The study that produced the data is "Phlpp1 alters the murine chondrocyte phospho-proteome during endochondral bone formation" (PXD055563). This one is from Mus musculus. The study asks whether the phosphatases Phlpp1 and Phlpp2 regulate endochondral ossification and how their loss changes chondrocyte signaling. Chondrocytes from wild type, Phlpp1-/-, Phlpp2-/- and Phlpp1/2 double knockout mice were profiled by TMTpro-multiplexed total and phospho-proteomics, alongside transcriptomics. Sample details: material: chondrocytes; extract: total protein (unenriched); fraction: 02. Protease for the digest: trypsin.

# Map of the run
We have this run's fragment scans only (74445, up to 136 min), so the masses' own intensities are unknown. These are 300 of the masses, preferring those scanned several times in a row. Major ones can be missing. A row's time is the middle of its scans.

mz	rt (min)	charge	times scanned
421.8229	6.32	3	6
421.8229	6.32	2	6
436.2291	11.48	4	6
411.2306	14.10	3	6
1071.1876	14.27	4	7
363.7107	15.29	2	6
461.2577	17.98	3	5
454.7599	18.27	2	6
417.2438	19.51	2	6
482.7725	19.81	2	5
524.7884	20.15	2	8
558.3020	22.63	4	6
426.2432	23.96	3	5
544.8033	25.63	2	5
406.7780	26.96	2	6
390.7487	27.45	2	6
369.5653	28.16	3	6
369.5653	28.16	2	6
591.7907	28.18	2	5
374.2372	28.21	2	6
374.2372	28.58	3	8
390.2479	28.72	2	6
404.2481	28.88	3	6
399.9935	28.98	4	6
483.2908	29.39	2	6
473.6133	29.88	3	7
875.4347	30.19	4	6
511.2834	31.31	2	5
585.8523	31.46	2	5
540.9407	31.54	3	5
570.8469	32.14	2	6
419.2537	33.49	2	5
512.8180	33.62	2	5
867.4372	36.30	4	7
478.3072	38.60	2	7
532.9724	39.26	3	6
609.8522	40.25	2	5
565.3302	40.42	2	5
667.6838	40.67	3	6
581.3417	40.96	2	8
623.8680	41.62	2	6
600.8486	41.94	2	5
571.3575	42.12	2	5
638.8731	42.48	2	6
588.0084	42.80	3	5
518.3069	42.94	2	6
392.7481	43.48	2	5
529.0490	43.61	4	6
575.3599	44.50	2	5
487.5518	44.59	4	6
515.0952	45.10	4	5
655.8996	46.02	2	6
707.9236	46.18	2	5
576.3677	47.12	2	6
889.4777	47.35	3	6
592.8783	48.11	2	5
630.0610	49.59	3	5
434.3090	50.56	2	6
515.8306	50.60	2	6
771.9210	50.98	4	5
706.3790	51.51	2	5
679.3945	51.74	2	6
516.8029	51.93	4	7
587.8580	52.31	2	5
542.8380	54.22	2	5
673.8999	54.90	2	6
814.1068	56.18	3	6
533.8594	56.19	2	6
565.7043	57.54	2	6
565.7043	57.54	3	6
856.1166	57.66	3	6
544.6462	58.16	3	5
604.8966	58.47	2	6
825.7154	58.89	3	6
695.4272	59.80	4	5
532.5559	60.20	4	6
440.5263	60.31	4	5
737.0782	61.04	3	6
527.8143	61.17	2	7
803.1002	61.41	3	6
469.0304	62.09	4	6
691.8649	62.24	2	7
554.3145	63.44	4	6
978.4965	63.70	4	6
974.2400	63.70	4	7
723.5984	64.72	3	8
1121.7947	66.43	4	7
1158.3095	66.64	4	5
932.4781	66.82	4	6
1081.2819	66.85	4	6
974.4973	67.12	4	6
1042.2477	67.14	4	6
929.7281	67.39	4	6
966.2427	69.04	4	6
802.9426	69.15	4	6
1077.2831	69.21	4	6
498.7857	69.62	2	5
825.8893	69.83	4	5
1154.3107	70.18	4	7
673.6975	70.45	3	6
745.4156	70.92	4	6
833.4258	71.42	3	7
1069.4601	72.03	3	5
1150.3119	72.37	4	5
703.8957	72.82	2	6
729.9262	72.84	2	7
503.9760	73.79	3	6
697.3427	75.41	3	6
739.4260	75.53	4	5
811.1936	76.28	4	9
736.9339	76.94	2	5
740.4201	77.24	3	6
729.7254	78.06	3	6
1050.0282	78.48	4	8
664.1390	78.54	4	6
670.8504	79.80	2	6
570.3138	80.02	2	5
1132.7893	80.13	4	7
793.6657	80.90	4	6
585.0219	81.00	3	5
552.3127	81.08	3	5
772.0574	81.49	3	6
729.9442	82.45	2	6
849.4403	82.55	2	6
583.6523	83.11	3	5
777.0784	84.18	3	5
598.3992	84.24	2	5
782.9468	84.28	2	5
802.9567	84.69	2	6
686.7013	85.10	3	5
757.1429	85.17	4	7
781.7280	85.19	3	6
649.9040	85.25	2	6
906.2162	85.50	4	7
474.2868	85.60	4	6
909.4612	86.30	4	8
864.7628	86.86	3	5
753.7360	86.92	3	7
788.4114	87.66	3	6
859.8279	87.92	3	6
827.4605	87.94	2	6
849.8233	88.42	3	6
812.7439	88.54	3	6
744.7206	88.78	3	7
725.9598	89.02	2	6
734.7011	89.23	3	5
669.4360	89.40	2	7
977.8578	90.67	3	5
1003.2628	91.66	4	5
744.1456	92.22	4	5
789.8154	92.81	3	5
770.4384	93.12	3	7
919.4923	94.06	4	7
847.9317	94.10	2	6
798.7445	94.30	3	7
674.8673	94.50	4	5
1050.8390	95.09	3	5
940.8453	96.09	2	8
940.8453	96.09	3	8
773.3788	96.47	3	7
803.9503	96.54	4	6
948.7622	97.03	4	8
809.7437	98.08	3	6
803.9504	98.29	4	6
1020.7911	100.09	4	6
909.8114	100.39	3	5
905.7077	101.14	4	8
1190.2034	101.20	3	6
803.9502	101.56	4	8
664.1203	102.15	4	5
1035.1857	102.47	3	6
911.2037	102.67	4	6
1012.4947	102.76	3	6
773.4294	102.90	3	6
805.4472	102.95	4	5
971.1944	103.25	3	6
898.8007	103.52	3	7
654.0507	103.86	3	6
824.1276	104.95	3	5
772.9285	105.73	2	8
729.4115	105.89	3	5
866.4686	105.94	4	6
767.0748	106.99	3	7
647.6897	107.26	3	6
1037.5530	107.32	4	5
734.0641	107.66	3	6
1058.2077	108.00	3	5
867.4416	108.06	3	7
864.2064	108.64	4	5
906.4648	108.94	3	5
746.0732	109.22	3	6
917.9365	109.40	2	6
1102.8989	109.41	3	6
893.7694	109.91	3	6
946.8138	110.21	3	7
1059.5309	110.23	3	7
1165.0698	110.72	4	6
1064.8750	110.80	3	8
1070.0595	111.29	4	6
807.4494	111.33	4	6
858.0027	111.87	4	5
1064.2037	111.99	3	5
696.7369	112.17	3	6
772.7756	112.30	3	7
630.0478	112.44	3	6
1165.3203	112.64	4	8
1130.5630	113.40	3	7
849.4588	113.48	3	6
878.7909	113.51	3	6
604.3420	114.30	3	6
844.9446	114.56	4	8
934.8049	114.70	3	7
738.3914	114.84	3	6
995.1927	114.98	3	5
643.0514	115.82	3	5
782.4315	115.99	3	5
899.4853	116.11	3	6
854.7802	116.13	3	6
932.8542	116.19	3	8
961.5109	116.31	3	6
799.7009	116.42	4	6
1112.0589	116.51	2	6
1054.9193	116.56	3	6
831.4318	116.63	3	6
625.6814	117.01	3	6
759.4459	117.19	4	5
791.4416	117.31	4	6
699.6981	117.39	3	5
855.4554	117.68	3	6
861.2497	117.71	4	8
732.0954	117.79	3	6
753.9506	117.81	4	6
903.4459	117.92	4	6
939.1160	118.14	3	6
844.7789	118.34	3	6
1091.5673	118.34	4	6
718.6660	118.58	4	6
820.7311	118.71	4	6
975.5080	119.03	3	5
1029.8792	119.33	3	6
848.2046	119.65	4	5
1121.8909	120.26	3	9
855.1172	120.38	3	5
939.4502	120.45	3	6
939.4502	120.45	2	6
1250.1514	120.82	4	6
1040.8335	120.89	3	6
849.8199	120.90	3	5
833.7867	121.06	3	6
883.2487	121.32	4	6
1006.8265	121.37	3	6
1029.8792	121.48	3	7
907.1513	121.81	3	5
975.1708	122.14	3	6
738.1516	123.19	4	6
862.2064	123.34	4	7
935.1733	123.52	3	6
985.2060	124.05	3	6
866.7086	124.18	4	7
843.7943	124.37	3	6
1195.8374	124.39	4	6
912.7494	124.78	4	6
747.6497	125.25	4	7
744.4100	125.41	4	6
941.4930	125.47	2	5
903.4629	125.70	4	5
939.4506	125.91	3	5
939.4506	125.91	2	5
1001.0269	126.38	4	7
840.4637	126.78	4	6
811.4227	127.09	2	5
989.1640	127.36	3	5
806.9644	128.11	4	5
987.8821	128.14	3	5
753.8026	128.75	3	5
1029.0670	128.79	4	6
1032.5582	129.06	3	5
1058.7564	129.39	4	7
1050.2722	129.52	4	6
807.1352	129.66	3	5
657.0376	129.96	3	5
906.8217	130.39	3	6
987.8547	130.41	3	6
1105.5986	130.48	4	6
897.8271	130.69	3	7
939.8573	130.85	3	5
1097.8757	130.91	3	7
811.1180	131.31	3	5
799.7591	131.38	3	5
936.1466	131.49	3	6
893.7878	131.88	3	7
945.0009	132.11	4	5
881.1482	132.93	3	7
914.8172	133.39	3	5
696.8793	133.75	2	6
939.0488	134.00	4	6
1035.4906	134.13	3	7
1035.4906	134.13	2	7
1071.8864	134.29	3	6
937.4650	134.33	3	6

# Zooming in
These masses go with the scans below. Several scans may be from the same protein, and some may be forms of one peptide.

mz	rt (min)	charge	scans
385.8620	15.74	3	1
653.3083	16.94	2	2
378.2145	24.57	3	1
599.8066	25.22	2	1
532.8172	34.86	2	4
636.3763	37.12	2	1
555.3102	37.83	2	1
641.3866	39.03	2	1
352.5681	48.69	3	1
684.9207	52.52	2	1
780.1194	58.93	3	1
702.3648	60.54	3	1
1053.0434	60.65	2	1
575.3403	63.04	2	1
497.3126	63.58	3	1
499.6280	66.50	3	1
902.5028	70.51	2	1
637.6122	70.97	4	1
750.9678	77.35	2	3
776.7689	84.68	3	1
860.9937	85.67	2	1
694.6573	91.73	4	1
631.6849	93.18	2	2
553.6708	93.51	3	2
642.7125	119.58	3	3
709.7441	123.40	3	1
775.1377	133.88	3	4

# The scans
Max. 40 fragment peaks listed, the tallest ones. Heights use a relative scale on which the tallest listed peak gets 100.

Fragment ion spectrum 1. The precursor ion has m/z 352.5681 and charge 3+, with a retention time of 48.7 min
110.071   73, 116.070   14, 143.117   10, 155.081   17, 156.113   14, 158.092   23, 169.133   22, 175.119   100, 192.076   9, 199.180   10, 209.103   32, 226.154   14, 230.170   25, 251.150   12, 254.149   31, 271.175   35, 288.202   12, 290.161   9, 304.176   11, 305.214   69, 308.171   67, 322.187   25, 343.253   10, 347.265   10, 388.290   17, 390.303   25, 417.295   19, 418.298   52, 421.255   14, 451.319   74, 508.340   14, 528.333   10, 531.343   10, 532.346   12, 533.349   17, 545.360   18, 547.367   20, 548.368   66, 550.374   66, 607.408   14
Rank 1: VAHLALK[+304.2071]
Certainty: strong
From: 26S proteasome non-ATPase regulatory subunit 4 (Psmd4, O35226)
Fragment annotation: 451.319 is y1, 308.171 is b3, 421.255 is b4, 547.367 is y2-NH3, 290.161 is b3-H2O, 143.117 is a2, 322.187 is AHL internal, 110.071 is immonium H, 305.214 is cleaved tag

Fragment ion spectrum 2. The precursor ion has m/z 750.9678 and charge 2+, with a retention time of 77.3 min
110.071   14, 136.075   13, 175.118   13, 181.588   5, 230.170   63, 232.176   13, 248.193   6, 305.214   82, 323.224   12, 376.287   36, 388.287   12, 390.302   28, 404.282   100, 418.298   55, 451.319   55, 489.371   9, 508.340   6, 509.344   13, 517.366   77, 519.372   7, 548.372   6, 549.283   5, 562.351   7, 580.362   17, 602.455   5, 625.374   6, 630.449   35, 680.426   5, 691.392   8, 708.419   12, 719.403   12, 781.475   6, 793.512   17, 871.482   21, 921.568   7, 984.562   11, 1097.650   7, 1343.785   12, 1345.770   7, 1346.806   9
Rank 1: [+304.2071]-VIIYQEK[+304.2071]
Certainty: very strong
From: Poly(U)-binding-splicing factor PUF60 (Puf60, Q3UEB3)
Fragment annotation: 451.319 is y1, 580.362 is y2, 708.419 is y3, 871.482 is y4, 984.562 is y5, 1097.650 is y6, 404.282 is b1, 517.366 is b2, 630.449 is b3, 793.512 is b4, 921.568 is b5, 562.351 is y2-H2O, 691.392 is y3-NH3, 376.287 is a1, 489.371 is a2, 602.455 is a3, 136.075 is immonium Y, 305.214 is cleaved tag

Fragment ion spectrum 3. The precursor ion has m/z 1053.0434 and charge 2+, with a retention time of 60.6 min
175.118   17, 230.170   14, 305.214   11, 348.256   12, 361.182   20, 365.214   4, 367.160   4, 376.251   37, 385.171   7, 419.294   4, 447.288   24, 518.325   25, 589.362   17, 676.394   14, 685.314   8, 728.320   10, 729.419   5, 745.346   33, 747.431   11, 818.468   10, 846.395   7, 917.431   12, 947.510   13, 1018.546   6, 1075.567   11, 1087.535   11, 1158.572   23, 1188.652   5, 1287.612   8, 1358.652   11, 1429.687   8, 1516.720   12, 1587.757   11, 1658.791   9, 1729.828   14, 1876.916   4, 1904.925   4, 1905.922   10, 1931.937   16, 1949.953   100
Rank 1: [+304.2071]-AAAASAAEAGIATPGTEGER
Certainty: very strong
From: a variant or close relative of 26S proteasome non-ATPase regulatory subunit 4 (Psmd4, O35226)
Fragment annotation: 175.118 is y1, 361.182 is y3, 745.346 is y7, 846.395 is y8, 917.431 is y9, 1087.535 is y11, 1158.572 is y12, 1287.612 is y13, 1358.652 is y14, 1429.687 is y15, 1516.720 is y16, 1587.757 is y17, 1658.791 is y18, 1729.828 is y19, 376.251 is b1, 447.288 is b2, 518.325 is b3, 589.362 is b4, 676.394 is b5, 747.431 is b6, 818.468 is b7, 947.510 is b8, 1018.546 is b9, 1075.567 is b10, 1188.652 is b11, 728.320 is y7-NH3, 729.419 is b6-H2O, 348.256 is a1, 419.294 is a2, 385.171 is PGTE internal, 305.214 is cleaved tag

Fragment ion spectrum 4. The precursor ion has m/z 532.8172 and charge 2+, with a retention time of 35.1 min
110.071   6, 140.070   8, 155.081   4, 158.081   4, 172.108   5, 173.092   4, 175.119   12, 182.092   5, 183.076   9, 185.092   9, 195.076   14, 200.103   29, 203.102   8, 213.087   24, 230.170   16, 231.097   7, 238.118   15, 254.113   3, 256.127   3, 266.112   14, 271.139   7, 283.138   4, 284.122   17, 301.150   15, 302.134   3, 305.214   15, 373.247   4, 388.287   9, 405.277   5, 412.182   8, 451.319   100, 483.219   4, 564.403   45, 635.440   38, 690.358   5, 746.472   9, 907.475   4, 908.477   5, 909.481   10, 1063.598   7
Rank 1: ETAQALK[+304.2071]
Certainty: weak
Lower-ranked matches: ETAQAIK[+304.2071] [weak]
The sequence fits with Ile and with Leu.
From: Talin-2 (Tln2, Q71LX4) (or a close relative)
Fragment annotation (best match): 451.319 is y1, 564.403 is y2, 635.440 is y3, 231.097 is b2, 302.134 is b3, 746.472 is y4-NH3, 213.087 is b2-H2O, 284.122 is b3-H2O, 412.182 is b4-H2O, 483.219 is b5-H2O, 203.102 is a2, 155.081 is TA-H2O internal, 172.108 is AQ-CO internal, 173.092 is TA internal, 200.103 is AQ internal, 271.139 is AQA internal, 283.138 is TAQ-H2O internal, 301.150 is TAQ internal, 305.214 is cleaved tag

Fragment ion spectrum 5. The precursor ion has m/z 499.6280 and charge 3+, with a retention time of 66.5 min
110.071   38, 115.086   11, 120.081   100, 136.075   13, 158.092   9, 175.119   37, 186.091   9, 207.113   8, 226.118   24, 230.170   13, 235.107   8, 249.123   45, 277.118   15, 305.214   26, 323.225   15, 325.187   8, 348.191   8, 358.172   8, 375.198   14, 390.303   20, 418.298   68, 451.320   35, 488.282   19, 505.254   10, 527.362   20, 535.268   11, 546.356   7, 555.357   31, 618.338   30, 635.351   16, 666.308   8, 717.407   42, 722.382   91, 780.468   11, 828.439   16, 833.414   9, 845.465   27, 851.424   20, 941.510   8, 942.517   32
Rank 1: [+304.2071]-LHPQVLQAMR
Certainty: very strong
From: NADH dehydrogenase [ubiquinone] 1 alpha subcomplex assembly factor 3 (Ndufaf3, Q9JKL4)
Fragment annotation: 175.119 is y1, 505.254 is y4, 618.338 is y5, 717.407 is y6, 845.465 is y7, 942.517 is y8, 418.298 is b1, 555.357 is b2, 780.468 is b4, 158.092 is y1-NH3, 828.439 is y7-NH3, 390.303 is a1, 527.362 is a2, 226.118 is PQ internal, 325.187 is PQV internal, 110.071 is immonium H, 305.214 is cleaved tag

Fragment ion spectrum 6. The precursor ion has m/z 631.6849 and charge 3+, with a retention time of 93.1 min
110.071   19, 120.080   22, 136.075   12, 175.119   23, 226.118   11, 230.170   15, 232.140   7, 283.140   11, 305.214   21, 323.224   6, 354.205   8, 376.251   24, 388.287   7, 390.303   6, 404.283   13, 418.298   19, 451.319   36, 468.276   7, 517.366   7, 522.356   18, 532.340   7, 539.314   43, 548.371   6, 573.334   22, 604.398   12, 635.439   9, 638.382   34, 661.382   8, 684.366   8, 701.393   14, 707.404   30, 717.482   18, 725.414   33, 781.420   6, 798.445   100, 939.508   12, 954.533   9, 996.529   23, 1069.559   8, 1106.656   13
Rank 1: [+304.2071]-AYVSVDGVPQGILDR
Certainty: very strong
From: Beta-galactosidase (Glb1, P23780)
Fragment annotation: 175.119 is y1, 573.334 is y5, 701.393 is y6, 798.445 is y7, 954.533 is y9, 1069.559 is y10, 376.251 is b1, 539.314 is b2, 638.382 is b3, 725.414 is b4, 939.508 is b6, 996.529 is b7, 684.366 is y6-NH3, 781.420 is y7-NH3, 707.404 is b4-H2O, 226.118 is PQ internal, 283.140 is PQG internal, 136.075 is immonium Y, 305.214 is cleaved tag

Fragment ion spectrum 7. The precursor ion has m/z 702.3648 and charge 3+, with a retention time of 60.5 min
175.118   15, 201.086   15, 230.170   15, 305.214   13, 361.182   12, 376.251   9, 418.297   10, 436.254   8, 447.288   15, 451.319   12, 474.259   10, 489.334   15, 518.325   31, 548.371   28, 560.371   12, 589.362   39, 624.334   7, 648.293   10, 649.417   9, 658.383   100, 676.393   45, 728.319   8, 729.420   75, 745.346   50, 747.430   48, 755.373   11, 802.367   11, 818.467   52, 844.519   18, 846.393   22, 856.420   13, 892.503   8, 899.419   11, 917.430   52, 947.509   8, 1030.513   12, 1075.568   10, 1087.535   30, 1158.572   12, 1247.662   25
The same neutral mass as scan 3, at another charge and at about the same time. The peaks in common include that scan's b10, y1, y3, y7, y8, y9, y11 and y12.
Rank 1: [+304.2071]-AAAASAAEAGIATPGTEGER
Certainty: very strong
From: a variant or close relative of 26S proteasome non-ATPase regulatory subunit 4 (Psmd4, O35226)
Fragment annotation: 175.118 is y1, 361.182 is y3, 648.293 is y6, 745.346 is y7, 846.393 is y8, 917.430 is y9, 1030.513 is y10, 1087.535 is y11, 1158.572 is y12, 376.251 is b1, 447.288 is b2, 518.325 is b3, 589.362 is b4, 676.393 is b5, 747.430 is b6, 818.467 is b7, 947.509 is b8, 1075.568 is b10, 728.319 is y7-NH3, 899.419 is y9-H2O, 856.420 is y19-H2O++, 658.383 is b5-H2O, 729.420 is b6-H2O, 201.086 is AE internal, 305.214 is cleaved tag

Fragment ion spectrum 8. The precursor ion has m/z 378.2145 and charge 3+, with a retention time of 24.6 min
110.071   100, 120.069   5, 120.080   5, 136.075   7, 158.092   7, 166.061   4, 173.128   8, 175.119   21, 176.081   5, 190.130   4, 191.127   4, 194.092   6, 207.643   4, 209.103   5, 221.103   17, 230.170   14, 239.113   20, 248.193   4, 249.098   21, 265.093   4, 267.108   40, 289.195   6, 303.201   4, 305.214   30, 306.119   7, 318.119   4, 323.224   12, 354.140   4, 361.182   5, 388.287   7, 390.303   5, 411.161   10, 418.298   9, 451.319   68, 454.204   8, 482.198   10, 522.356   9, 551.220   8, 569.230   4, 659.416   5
Rank 1: HESGASIK[+304.2071]
Certainty: very strong
From: Heterogeneous nuclear ribonucleoprotein K (Hnrnpk, P61979)
Fragment annotation: 451.319 is y1, 267.108 is b2, 354.140 is b3, 411.161 is b4, 482.198 is b5, 569.230 is b6, 249.098 is b2-H2O, 551.220 is b6-H2O, 239.113 is a2, 454.204 is a5, 110.071 is immonium H, 305.214 is cleaved tag

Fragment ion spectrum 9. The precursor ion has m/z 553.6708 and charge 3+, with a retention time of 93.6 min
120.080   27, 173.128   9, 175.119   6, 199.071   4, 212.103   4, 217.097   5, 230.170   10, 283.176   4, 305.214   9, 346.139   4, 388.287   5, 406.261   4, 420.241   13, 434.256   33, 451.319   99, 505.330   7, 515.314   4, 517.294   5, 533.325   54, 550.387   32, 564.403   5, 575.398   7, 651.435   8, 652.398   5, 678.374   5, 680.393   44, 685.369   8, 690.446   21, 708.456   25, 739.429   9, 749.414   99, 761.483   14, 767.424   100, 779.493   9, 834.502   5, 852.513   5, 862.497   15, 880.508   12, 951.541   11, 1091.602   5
Rank 1: [+304.2071]-EVFSIAGTVK[+304.2071]
Certainty: very strong
From: Myelin expression factor 2 (Myef2, Q8C854)
Fragment annotation: 451.319 is y1, 550.387 is y2, 651.435 is y3, 708.456 is y4, 779.493 is y5, 434.256 is b1, 533.325 is b2, 680.393 is b3, 767.424 is b4, 880.508 is b5, 951.541 is b6, 690.446 is y4-H2O, 761.483 is y5-H2O, 515.314 is b2-H2O, 749.414 is b4-H2O, 862.497 is b5-H2O, 1091.602 is b8-H2O, 406.261 is a1, 505.330 is a2, 652.398 is a3, 739.429 is a4, 852.513 is a5, 120.080 is immonium F, 305.214 is cleaved tag

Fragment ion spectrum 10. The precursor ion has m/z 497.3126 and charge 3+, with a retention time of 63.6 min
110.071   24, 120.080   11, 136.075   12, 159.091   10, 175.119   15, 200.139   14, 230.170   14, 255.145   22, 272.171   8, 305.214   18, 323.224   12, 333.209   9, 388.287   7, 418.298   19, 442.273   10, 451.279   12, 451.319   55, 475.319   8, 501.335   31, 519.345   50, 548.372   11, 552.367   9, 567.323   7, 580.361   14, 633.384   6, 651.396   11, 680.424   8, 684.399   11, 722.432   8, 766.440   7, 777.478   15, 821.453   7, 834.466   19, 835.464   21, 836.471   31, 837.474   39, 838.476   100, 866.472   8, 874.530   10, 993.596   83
Rank 1: [+304.2071]-ITPPPGATK[+304.2071]
Certainty: very strong
From: Methenyltetrahydrofolate synthase domain-containing protein (Mthfsd, Q3URQ7)
Fragment annotation: 451.319 is y1, 552.367 is y2, 680.424 is y4, 777.478 is y5, 874.530 is y6, 418.298 is b1, 519.345 is b2, 501.335 is b2-H2O, 305.214 is cleaved tag

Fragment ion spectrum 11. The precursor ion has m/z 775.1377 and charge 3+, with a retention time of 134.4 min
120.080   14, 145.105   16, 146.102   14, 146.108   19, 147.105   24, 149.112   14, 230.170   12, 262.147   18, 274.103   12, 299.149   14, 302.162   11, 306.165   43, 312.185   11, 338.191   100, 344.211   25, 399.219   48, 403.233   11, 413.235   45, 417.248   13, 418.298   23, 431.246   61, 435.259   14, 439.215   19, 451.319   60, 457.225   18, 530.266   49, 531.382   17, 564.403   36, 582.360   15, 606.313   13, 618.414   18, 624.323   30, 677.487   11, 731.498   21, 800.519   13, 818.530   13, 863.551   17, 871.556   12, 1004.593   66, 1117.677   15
Rank 1: [+304.2071]-ILSISADIETIGEILK[+304.2071]
Certainty: very strong
From: Heterogeneous nuclear ribonucleoprotein K (Hnrnpk, P61979)
Fragment annotation: 451.319 is y1, 564.403 is y2, 677.487 is y3, 863.551 is y5, 418.298 is b1, 531.382 is b2, 618.414 is b3, 731.498 is b4, 818.530 is b5, 1004.593 is b7, 1117.677 is b8, 800.519 is b5-H2O, 871.556 is b6-H2O, 274.103 is SAD internal

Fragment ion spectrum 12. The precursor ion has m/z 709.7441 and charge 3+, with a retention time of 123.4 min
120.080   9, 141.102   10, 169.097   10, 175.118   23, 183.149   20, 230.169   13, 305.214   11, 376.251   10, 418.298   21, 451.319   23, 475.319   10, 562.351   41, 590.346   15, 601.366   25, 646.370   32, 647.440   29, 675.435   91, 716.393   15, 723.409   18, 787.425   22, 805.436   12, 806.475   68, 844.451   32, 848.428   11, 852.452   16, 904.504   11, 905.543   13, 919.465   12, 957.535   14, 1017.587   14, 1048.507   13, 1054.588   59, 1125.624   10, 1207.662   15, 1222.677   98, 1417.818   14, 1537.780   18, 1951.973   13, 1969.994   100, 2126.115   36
Rank 1: [+304.2071]-LSGIMVPAPIQDLEALR
Certainty: very strong
From: Ataxin-10 (Atxn10, P28658)
Fragment annotation: 175.118 is y1, 601.366 is y5, 716.393 is y6, 844.451 is y7, 957.535 is y8, 1054.588 is y9, 1125.624 is y10, 1222.677 is y11, 418.298 is b1, 562.351 is b3, 675.435 is b4, 806.475 is b5, 905.543 is b6, 647.440 is a4, 141.102 is PA-CO internal, 169.097 is PA internal, 305.214 is cleaved tag

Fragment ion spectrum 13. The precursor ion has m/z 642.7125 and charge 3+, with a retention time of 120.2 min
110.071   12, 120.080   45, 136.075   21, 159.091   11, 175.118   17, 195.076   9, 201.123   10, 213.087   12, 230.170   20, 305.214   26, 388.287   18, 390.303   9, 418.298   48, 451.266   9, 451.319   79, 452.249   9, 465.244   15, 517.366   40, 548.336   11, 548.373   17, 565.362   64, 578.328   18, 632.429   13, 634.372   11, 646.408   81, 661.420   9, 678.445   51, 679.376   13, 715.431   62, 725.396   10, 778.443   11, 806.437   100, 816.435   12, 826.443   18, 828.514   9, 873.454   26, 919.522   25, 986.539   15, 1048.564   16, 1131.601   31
Rank 1: [+304.2071]-LVEC[+57.0215]LETVLNK[+304.2071]
Certainty: very strong
From: AP-2 complex subunit alpha-1 (Ap2a1, P17426)
Fragment annotation: 451.319 is y1, 565.362 is y2, 678.445 is y3, 418.298 is b1, 517.366 is b2, 646.408 is b3, 806.437 is b4, 919.522 is b5, 1048.564 is b6, 548.336 is y2-NH3, 661.420 is y3-NH3, 1131.601 is b7-H2O, 390.303 is a1, 778.443 is a4, 201.123 is TV internal, 305.214 is cleaved tag
Probably mixed in: [+304.2071]-C[+57.0215]LFTLLGHLDYIR (3+), giving 175.118 is y1, 451.266 is y3, 578.328 is b2, 679.376 is y5, 725.396 is b3, 816.435 is y6, 826.443 is b4, 873.454 is y7, 986.539 is y8

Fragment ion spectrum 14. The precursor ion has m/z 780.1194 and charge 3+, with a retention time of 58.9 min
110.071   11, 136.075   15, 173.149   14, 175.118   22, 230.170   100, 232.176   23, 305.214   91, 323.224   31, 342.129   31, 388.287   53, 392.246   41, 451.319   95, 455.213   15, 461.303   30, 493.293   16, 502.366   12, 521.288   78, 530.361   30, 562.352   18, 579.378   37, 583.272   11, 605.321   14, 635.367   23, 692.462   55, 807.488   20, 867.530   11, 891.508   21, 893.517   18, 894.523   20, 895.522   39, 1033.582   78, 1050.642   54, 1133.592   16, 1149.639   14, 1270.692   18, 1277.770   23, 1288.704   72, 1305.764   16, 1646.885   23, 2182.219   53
Rank 1: [+304.2071]-SEPK[+304.2071]PGTPEDLQK[+304.2071]
Certainty: very strong
From: Protein CMSS1 (Cmss1, Q9CZT6)
Fragment annotation: 451.319 is y1, 579.378 is y2, 692.462 is y3, 807.488 is y4, 1033.582 is y6, 1288.704 is y9, 392.246 is b1, 521.288 is b2, 1050.642 is b4, 1305.764 is b7, 1646.885 is b10, 562.352 is y2-NH3, 1270.692 is y9-H2O, 493.293 is a2, 1277.770 is a7, 342.129 is PED internal, 455.213 is PEDL internal, 502.366 is PK[+304.2071]-CO internal, 530.361 is PK[+304.2071] internal, 583.272 is PEDLQ internal, 305.214 is cleaved tag

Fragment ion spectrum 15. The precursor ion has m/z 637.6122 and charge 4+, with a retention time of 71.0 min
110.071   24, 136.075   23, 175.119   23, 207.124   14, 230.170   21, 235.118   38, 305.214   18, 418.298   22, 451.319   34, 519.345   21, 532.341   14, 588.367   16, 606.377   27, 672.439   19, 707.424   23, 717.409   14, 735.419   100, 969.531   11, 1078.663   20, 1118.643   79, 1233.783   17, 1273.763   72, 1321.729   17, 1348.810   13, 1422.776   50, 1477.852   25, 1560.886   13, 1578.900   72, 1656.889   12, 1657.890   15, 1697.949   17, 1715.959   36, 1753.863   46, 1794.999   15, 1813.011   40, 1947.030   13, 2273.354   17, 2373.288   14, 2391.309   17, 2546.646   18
Rank 1: [+304.2071]-LTSEPHTEDK[+304.2071]EALVTIR
Certainty: very strong
From: Ataxin-10 (Atxn10, P28658)
Fragment annotation: 175.119 is y1, 672.439 is y6, 1233.783 is y8, 1348.810 is y9, 1477.852 is y10, 1578.900 is y11, 1715.959 is y12, 1813.011 is y13, 418.298 is b1, 519.345 is b2, 606.377 is b3, 735.419 is b4, 969.531 is b6, 1947.030 is b12, 1560.886 is y11-H2O, 1697.949 is y12-H2O, 1794.999 is y13-H2O, 588.367 is b3-H2O, 717.409 is b4-H2O, 707.424 is a4, 207.124 is PH-CO internal, 235.118 is PH internal, 110.071 is immonium H, 305.214 is cleaved tag

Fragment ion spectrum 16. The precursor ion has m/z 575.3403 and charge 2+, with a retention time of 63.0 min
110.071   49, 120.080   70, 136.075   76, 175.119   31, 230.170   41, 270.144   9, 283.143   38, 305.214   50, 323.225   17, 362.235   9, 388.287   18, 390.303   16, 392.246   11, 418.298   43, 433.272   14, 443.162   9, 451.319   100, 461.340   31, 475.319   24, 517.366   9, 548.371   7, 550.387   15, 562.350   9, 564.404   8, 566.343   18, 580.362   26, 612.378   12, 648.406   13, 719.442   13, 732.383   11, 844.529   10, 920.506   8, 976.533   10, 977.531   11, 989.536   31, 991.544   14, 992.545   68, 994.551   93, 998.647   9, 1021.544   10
Rank 1: [+304.2071]-LVMAAANR
Certainty: strong
From: Trifunctional enzyme subunit beta, mitochondrial (Hadhb, Q99JY0)
Fragment annotation: 175.119 is y1, 732.383 is y7, 418.298 is b1, 517.366 is b2, 648.406 is b3, 719.442 is b4, 390.303 is a1, 305.214 is cleaved tag

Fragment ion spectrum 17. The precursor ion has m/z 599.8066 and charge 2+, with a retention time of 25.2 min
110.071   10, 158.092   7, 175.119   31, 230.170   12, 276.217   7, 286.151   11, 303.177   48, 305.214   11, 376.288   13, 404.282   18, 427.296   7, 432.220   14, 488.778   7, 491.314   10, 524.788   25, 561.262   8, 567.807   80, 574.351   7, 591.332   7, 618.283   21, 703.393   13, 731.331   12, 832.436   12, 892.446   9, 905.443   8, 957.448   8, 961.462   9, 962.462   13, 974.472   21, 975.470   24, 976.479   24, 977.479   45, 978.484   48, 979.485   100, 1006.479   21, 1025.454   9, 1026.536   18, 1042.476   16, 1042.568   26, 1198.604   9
Rank 1: [+304.2071]-VSM[+15.9949]EEQR
Certainty: very strong
From: 26S proteasome non-ATPase regulatory subunit 4 (Psmd4, O35226)
Fragment annotation: 175.119 is y1, 303.177 is y2, 432.220 is y3, 561.262 is y4, 404.282 is b1, 491.314 is b2, 158.092 is y1-NH3, 286.151 is y2-NH3, 731.331 is y6-CH4SO, 574.351 is b3-CH4SO, 703.393 is b4-CH4SO, 832.436 is b5-CH4SO, 1006.479 is b6-H2O, 376.288 is a1, 567.807 is parent-CH4SO++, 1198.604 is parent, 305.214 is cleaved tag

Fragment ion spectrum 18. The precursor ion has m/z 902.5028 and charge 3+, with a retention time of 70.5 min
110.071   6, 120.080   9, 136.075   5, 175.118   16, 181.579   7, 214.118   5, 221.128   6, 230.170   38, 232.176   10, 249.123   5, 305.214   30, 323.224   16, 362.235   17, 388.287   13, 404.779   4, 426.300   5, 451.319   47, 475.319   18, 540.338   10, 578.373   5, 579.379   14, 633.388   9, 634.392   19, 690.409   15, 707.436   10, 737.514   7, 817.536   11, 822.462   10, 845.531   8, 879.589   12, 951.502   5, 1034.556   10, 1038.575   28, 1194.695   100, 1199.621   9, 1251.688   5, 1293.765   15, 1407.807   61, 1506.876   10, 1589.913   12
Rank 1: [+304.2071]-K[+304.2071]AAAEDVNVTFEDQQK[+304.2071]
Certainty: very strong
From: Prefoldin subunit 4 (Pfdn4, Q3UWL8)
Fragment annotation: 451.319 is y1, 579.379 is y2, 707.436 is y3, 822.462 is y4, 951.502 is y5, 1199.621 is y7, 737.514 is b1, 404.779 is b2++, 879.589 is b3, 540.338 is b5++, 1194.695 is b6, 1293.765 is b7, 1407.807 is b8, 1506.876 is b9, 690.409 is y3-NH3, 1589.913 is b10-H2O, 214.118 is VN internal, 221.128 is TF-CO internal, 249.123 is TF internal, 120.080 is immonium F, 305.214 is cleaved tag

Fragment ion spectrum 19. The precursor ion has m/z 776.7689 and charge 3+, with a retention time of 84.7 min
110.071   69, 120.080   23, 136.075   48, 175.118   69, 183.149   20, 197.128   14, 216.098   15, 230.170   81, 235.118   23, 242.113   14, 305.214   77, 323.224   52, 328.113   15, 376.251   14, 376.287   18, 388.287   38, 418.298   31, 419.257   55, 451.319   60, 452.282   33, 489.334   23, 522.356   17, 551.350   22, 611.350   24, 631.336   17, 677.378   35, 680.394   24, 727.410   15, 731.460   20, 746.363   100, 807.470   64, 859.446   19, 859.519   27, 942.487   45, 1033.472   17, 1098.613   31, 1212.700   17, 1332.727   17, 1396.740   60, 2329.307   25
Rank 1: [+304.2071]-FVEFDM[+15.9949]K[+304.2071]PVC[+57.0215]K[+304.2071]
Certainty: very strong
From: LIM and senescent cell antigen-like-containing domain protein 1 (Lims1, Q99JW4) (or a close relative)
Fragment annotation: 451.319 is y1, 611.350 is y2, 807.470 is y4, 452.282 is b1, 551.350 is b2, 680.394 is b3, 942.487 is b5, 120.080 is immonium F, 305.214 is cleaved tag

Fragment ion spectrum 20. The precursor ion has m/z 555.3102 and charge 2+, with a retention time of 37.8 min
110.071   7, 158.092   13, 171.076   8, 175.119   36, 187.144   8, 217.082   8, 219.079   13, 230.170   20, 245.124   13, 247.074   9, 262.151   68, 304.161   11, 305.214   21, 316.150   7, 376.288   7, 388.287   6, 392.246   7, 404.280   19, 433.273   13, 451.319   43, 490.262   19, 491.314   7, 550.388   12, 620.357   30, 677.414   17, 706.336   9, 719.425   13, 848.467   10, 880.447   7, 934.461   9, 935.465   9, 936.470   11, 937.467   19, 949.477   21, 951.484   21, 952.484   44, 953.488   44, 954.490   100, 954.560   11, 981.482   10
Rank 1: [+304.2071]-VSEVESR
Certainty: very strong
From: Exportin-4 (Xpo4, Q9ESJ0)
Fragment annotation: 175.119 is y1, 262.151 is y2, 490.262 is y4, 706.336 is y6, 404.280 is b1, 491.314 is b2, 620.357 is b3, 719.425 is b4, 848.467 is b5, 158.092 is y1-NH3, 245.124 is y2-NH3, 376.288 is a1, 316.150 is SEV internal, 305.214 is cleaved tag

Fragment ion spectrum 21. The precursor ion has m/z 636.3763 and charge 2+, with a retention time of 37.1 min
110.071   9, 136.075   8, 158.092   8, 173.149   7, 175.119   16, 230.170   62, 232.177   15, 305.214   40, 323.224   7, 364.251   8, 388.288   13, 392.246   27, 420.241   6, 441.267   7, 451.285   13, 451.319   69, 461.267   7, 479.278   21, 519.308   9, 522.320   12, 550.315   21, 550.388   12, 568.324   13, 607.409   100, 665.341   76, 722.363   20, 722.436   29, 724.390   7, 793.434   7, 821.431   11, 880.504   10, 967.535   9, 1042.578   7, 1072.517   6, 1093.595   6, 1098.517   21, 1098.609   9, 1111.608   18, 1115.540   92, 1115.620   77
Rank 1: [+304.2071]-SSAN[+0.9840]GVK[+304.2071]
Certainty: very strong
From: Myelin expression factor 2 (Myef2, Q8C854)
Fragment annotation: 451.319 is y1, 550.388 is y2, 607.409 is y3, 722.436 is y4, 880.504 is y6, 392.246 is b1, 479.278 is b2, 550.315 is b3, 665.341 is b4, 722.363 is b5, 821.431 is b6, 461.267 is b2-H2O, 364.251 is a1, 451.285 is a2, 522.320 is a3, 793.434 is a6, 305.214 is cleaved tag

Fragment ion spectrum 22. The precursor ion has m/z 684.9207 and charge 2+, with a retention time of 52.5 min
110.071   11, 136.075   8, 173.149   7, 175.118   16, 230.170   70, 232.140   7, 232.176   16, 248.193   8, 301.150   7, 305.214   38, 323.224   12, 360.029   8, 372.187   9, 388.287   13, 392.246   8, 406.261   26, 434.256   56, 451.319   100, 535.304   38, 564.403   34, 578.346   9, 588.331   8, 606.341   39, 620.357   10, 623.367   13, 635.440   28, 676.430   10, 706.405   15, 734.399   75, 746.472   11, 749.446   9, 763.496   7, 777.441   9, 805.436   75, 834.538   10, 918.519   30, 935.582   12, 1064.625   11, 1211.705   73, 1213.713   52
Rank 1: [+304.2071]-ETAQALK[+304.2071]
Certainty: moderate
Lower-ranked matches: [+304.2071]-ETAQAIK[+304.2071] [very weak]
The sequence fits with Ile and with Leu.
From: Talin-2 (Tln2, Q71LX4) (or a close relative)
Fragment annotation (best match): 451.319 is y1, 564.403 is y2, 635.440 is y3, 763.496 is y4, 834.538 is y5, 935.582 is y6, 434.256 is b1, 535.304 is b2, 606.341 is b3, 734.399 is b4, 805.436 is b5, 918.519 is b6, 746.472 is y4-NH3, 588.331 is b3-H2O, 406.261 is a1, 578.346 is a3, 706.405 is a4, 777.441 is a5, 301.150 is TAQ internal, 372.187 is TAQA internal, 305.214 is cleaved tag

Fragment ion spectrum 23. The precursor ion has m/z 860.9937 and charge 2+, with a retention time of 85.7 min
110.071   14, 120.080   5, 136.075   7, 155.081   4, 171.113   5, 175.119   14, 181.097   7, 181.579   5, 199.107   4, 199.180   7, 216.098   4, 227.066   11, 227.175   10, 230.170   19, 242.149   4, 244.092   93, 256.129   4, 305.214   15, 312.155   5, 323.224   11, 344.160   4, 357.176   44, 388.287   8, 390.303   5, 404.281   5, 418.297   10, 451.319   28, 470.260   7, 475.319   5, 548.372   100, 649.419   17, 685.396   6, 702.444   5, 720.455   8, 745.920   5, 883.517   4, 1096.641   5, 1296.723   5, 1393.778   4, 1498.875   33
Rank 1: DQLLLGPTYATPK[+304.2071]
Certainty: very strong
From: Trifunctional enzyme subunit beta, mitochondrial (Hadhb, Q99JY0)
Fragment annotation: 451.319 is y1, 548.372 is y2, 649.419 is y3, 720.455 is y4, 883.517 is y5, 244.092 is b2, 357.176 is b3, 470.260 is b4, 702.444 is y4-H2O, 227.066 is b2-NH3, 216.098 is a2, 155.081 is GP internal, 171.113 is LG internal, 181.097 is PT-H2O internal, 199.107 is PT internal, 199.180 is LL-CO internal, 227.175 is LL internal, 242.149 is QL internal, 256.129 is GPT internal, 136.075 is immonium Y, 305.214 is cleaved tag

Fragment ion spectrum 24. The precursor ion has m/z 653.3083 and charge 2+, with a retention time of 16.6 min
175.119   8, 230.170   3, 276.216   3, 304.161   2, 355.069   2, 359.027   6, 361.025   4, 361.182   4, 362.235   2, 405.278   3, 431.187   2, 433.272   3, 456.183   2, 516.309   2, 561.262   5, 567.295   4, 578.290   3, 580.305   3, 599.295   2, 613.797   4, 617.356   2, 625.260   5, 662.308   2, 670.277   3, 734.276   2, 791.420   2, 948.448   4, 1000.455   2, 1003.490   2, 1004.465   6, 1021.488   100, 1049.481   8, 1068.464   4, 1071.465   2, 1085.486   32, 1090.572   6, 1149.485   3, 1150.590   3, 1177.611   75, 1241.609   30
Rank 1: [+304.2071]-GAM[+15.9949]TSSM[+15.9949]ER
Certainty: strong
From: Myelin expression factor 2 (Myef2, Q8C854)
Fragment annotation: 175.119 is y1, 304.161 is y2, 625.260 is y5, 362.235 is b1, 433.272 is b2, 580.305 is b3, 561.262 is y5-CH4SO, 662.308 is y6-CH4SO, 516.309 is b3-CH4SO, 617.356 is b4-CH4SO, 791.420 is b6-CH4SO, 405.278 is a2

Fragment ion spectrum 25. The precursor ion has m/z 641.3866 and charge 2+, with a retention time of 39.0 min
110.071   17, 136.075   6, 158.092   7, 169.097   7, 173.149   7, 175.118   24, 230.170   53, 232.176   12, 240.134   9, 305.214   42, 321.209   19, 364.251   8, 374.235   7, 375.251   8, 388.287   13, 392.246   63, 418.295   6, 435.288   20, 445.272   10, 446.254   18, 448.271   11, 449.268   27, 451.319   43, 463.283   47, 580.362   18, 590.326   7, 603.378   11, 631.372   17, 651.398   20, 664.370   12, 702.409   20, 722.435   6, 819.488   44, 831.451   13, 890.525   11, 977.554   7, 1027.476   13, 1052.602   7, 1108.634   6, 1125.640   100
Rank 1: [+304.2071]-SAPAAEK[+304.2071]
Certainty: very strong
From: GATA zinc finger domain-containing protein 1 (Gatad1, Q920S3)
Fragment annotation: 451.319 is y1, 580.362 is y2, 651.398 is y3, 722.435 is y4, 819.488 is y5, 890.525 is y6, 392.246 is b1, 463.283 is b2, 631.372 is b4, 702.409 is b5, 831.451 is b6, 445.272 is b2-H2O, 364.251 is a1, 435.288 is a2, 603.378 is a4, 169.097 is AP internal, 240.134 is APA internal, 305.214 is cleaved tag

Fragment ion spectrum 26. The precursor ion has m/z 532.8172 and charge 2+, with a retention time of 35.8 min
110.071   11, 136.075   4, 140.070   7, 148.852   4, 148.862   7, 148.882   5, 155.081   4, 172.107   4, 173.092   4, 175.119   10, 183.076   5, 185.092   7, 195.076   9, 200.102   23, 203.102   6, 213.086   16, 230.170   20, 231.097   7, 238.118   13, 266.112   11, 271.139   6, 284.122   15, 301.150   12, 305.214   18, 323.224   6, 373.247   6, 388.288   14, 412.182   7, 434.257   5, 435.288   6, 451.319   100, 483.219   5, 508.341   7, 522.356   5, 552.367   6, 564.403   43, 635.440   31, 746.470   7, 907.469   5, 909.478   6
Rank 1: ETAQALK[+304.2071]
Certainty: weak
Lower-ranked matches: ETAQAIK[+304.2071] [weak]
The sequence fits with Ile and with Leu.
From: Talin-2 (Tln2, Q71LX4) (or a close relative)
Fragment annotation (best match): 451.319 is y1, 564.403 is y2, 635.440 is y3, 231.097 is b2, 746.470 is y4-NH3, 213.086 is b2-H2O, 284.122 is b3-H2O, 412.182 is b4-H2O, 483.219 is b5-H2O, 203.102 is a2, 155.081 is TA-H2O internal, 172.107 is AQ-CO internal, 173.092 is TA internal, 200.102 is AQ internal, 271.139 is AQA internal, 301.150 is TAQ internal, 305.214 is cleaved tag

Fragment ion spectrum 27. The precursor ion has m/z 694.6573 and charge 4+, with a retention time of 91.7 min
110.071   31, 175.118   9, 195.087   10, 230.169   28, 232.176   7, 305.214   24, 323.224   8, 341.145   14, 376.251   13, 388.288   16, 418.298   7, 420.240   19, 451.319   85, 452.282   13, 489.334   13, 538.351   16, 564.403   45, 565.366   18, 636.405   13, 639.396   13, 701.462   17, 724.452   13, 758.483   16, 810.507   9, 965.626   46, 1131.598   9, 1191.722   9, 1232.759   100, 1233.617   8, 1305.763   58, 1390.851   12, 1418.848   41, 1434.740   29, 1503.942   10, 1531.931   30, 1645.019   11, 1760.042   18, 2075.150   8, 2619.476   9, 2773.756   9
Rank 1: [+304.2071]-DLK[+304.2071]PENILLDEEGHIK[+304.2071]
Certainty: very strong
From: Ribosomal protein S6 kinase alpha-1 (Rps6ka1, P18653) (or a close relative)
Fragment annotation: 451.319 is y1, 564.403 is y2, 701.462 is y3, 758.483 is y4, 1131.598 is y7, 420.240 is b1, 965.626 is b3, 1191.722 is b5, 1305.763 is b6, 1418.848 is b7, 1531.931 is b8, 1645.019 is b9, 1760.042 is b10, 2075.150 is b13, 1390.851 is a7, 1503.942 is a8, 195.087 is GH internal, 341.145 is PEN internal, 110.071 is immonium H, 305.214 is cleaved tag

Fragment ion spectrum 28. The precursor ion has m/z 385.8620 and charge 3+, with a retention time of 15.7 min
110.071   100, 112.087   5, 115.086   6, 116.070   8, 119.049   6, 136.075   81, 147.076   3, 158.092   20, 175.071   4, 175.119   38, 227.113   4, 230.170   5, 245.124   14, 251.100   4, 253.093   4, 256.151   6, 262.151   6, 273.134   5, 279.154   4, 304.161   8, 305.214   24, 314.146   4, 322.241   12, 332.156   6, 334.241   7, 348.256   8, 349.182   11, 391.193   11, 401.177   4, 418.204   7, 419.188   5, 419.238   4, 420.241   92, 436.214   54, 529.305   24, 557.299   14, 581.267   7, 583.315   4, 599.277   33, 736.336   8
Rank 1: [+304.2071]-DHYSSSR
Certainty: very strong
From: Protein CMSS1 (Cmss1, Q9CZT6)
Fragment annotation: 175.119 is y1, 262.151 is y2, 349.182 is y3, 436.214 is y4, 599.277 is y5, 736.336 is y6, 420.241 is b1, 557.299 is b2, 279.154 is b2++, 158.092 is y1-NH3, 245.124 is y2-NH3, 332.156 is y3-NH3, 418.204 is y4-H2O, 419.188 is y4-NH3, 581.267 is y5-H2O, 529.305 is a2, 147.076 is SS-CO internal, 175.071 is SS internal, 251.100 is YS internal, 110.071 is immonium H, 112.087 is immonium R-NH3, 136.075 is immonium Y, 305.214 is cleaved tag

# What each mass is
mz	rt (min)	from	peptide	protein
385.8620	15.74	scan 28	[+304.2071]-DHYSSSR	Cmss1
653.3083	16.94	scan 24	[+304.2071]-GAM[+15.9949]TSSM[+15.9949]ER	Myef2
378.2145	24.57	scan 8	HESGASIK[+304.2071]	Hnrnpk
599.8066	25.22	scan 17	[+304.2071]-VSM[+15.9949]EEQR	Psmd4
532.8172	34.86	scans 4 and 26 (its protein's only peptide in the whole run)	ETAQALK[+304.2071] (I or L uncertain)	Tln2 (or a close relative) (rests on one peptide)
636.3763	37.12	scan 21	[+304.2071]-SSAN[+0.9840]GVK[+304.2071]	Myef2
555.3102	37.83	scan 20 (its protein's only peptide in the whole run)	[+304.2071]-VSEVESR	Xpo4 (rests on one peptide)
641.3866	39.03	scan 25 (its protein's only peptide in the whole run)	[+304.2071]-SAPAAEK[+304.2071]	Gatad1 (rests on one peptide)
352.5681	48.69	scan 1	VAHLALK[+304.2071]	Psmd4
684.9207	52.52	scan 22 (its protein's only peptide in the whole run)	[+304.2071]-ETAQALK[+304.2071] (I or L uncertain)	Tln2 (or a close relative) (rests on one peptide)
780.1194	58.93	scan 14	[+304.2071]-SEPK[+304.2071]PGTPEDLQK[+304.2071]	Cmss1
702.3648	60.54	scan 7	[+304.2071]-AAAASAAEAGIATPGTEGER	a variant or close relative of Psmd4
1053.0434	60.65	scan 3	[+304.2071]-AAAASAAEAGIATPGTEGER	a variant or close relative of Psmd4
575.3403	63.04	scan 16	[+304.2071]-LVMAAANR	Hadhb
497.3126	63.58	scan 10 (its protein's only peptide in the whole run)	[+304.2071]-ITPPPGATK[+304.2071]	Mthfsd (rests on one peptide)
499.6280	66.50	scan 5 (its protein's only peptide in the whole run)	[+304.2071]-LHPQVLQAMR	Ndufaf3 (rests on one peptide)
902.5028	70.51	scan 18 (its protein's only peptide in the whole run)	[+304.2071]-K[+304.2071]AAAEDVNVTFEDQQK[+304.2071]	Pfdn4 (rests on one peptide)
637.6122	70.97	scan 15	[+304.2071]-LTSEPHTEDK[+304.2071]EALVTIR	Atxn10
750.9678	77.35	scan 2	[+304.2071]-VIIYQEK[+304.2071]	Puf60
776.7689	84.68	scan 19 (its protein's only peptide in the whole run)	[+304.2071]-FVEFDM[+15.9949]K[+304.2071]PVC[+57.0215]K[+304.2071]	Lims1 (or a close relative) (rests on one peptide)
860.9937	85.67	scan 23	DQLLLGPTYATPK[+304.2071]	Hadhb
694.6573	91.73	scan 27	[+304.2071]-DLK[+304.2071]PENILLDEEGHIK[+304.2071]	Rps6ka1 (or a close relative)
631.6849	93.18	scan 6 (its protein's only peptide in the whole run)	[+304.2071]-AYVSVDGVPQGILDR	Glb1 (rests on one peptide)
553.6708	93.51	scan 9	[+304.2071]-EVFSIAGTVK[+304.2071]	Myef2
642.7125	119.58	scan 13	[+304.2071]-LVEC[+57.0215]LETVLNK[+304.2071]	Ap2a1
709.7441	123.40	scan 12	[+304.2071]-LSGIMVPAPIQDLEALR	Atxn10
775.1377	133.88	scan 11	[+304.2071]-ILSISADIETIGEILK[+304.2071]	Hnrnpk

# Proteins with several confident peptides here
- Scans 1, 3, 7 and 17: 3 peptides of 26S proteasome non-ATPase regulatory subunit 4 (Psmd4, O35226) or of its close relatives.
- Scans 8 and 11: 2 peptides of Heterogeneous nuclear ribonucleoprotein K (Hnrnpk, P61979). These scans cover residues 87-102 and 415-422 of its 463 residues.
- Scans 9, 21 and 24: 3 peptides of Myelin expression factor 2 (Myef2, Q8C854). These scans cover residues 38-44, 242-251 and 398-406 of its 591 residues.
- Scans 12 and 15: 2 peptides of Ataxin-10 (Atxn10, P28658). These scans cover residues 11-27 and 289-305 of its 475 residues.
- Scans 14 and 28: 2 peptides of Protein CMSS1 (Cmss1, Q9CZT6). These scans cover residues 82-94 and 98-104 of its 276 residues.
- Scans 16 and 23: 2 peptides of Trifunctional enzyme subunit beta, mitochondrial (Hadhb, Q99JY0). These scans cover residues 350-362 and 438-445 of its 475 residues.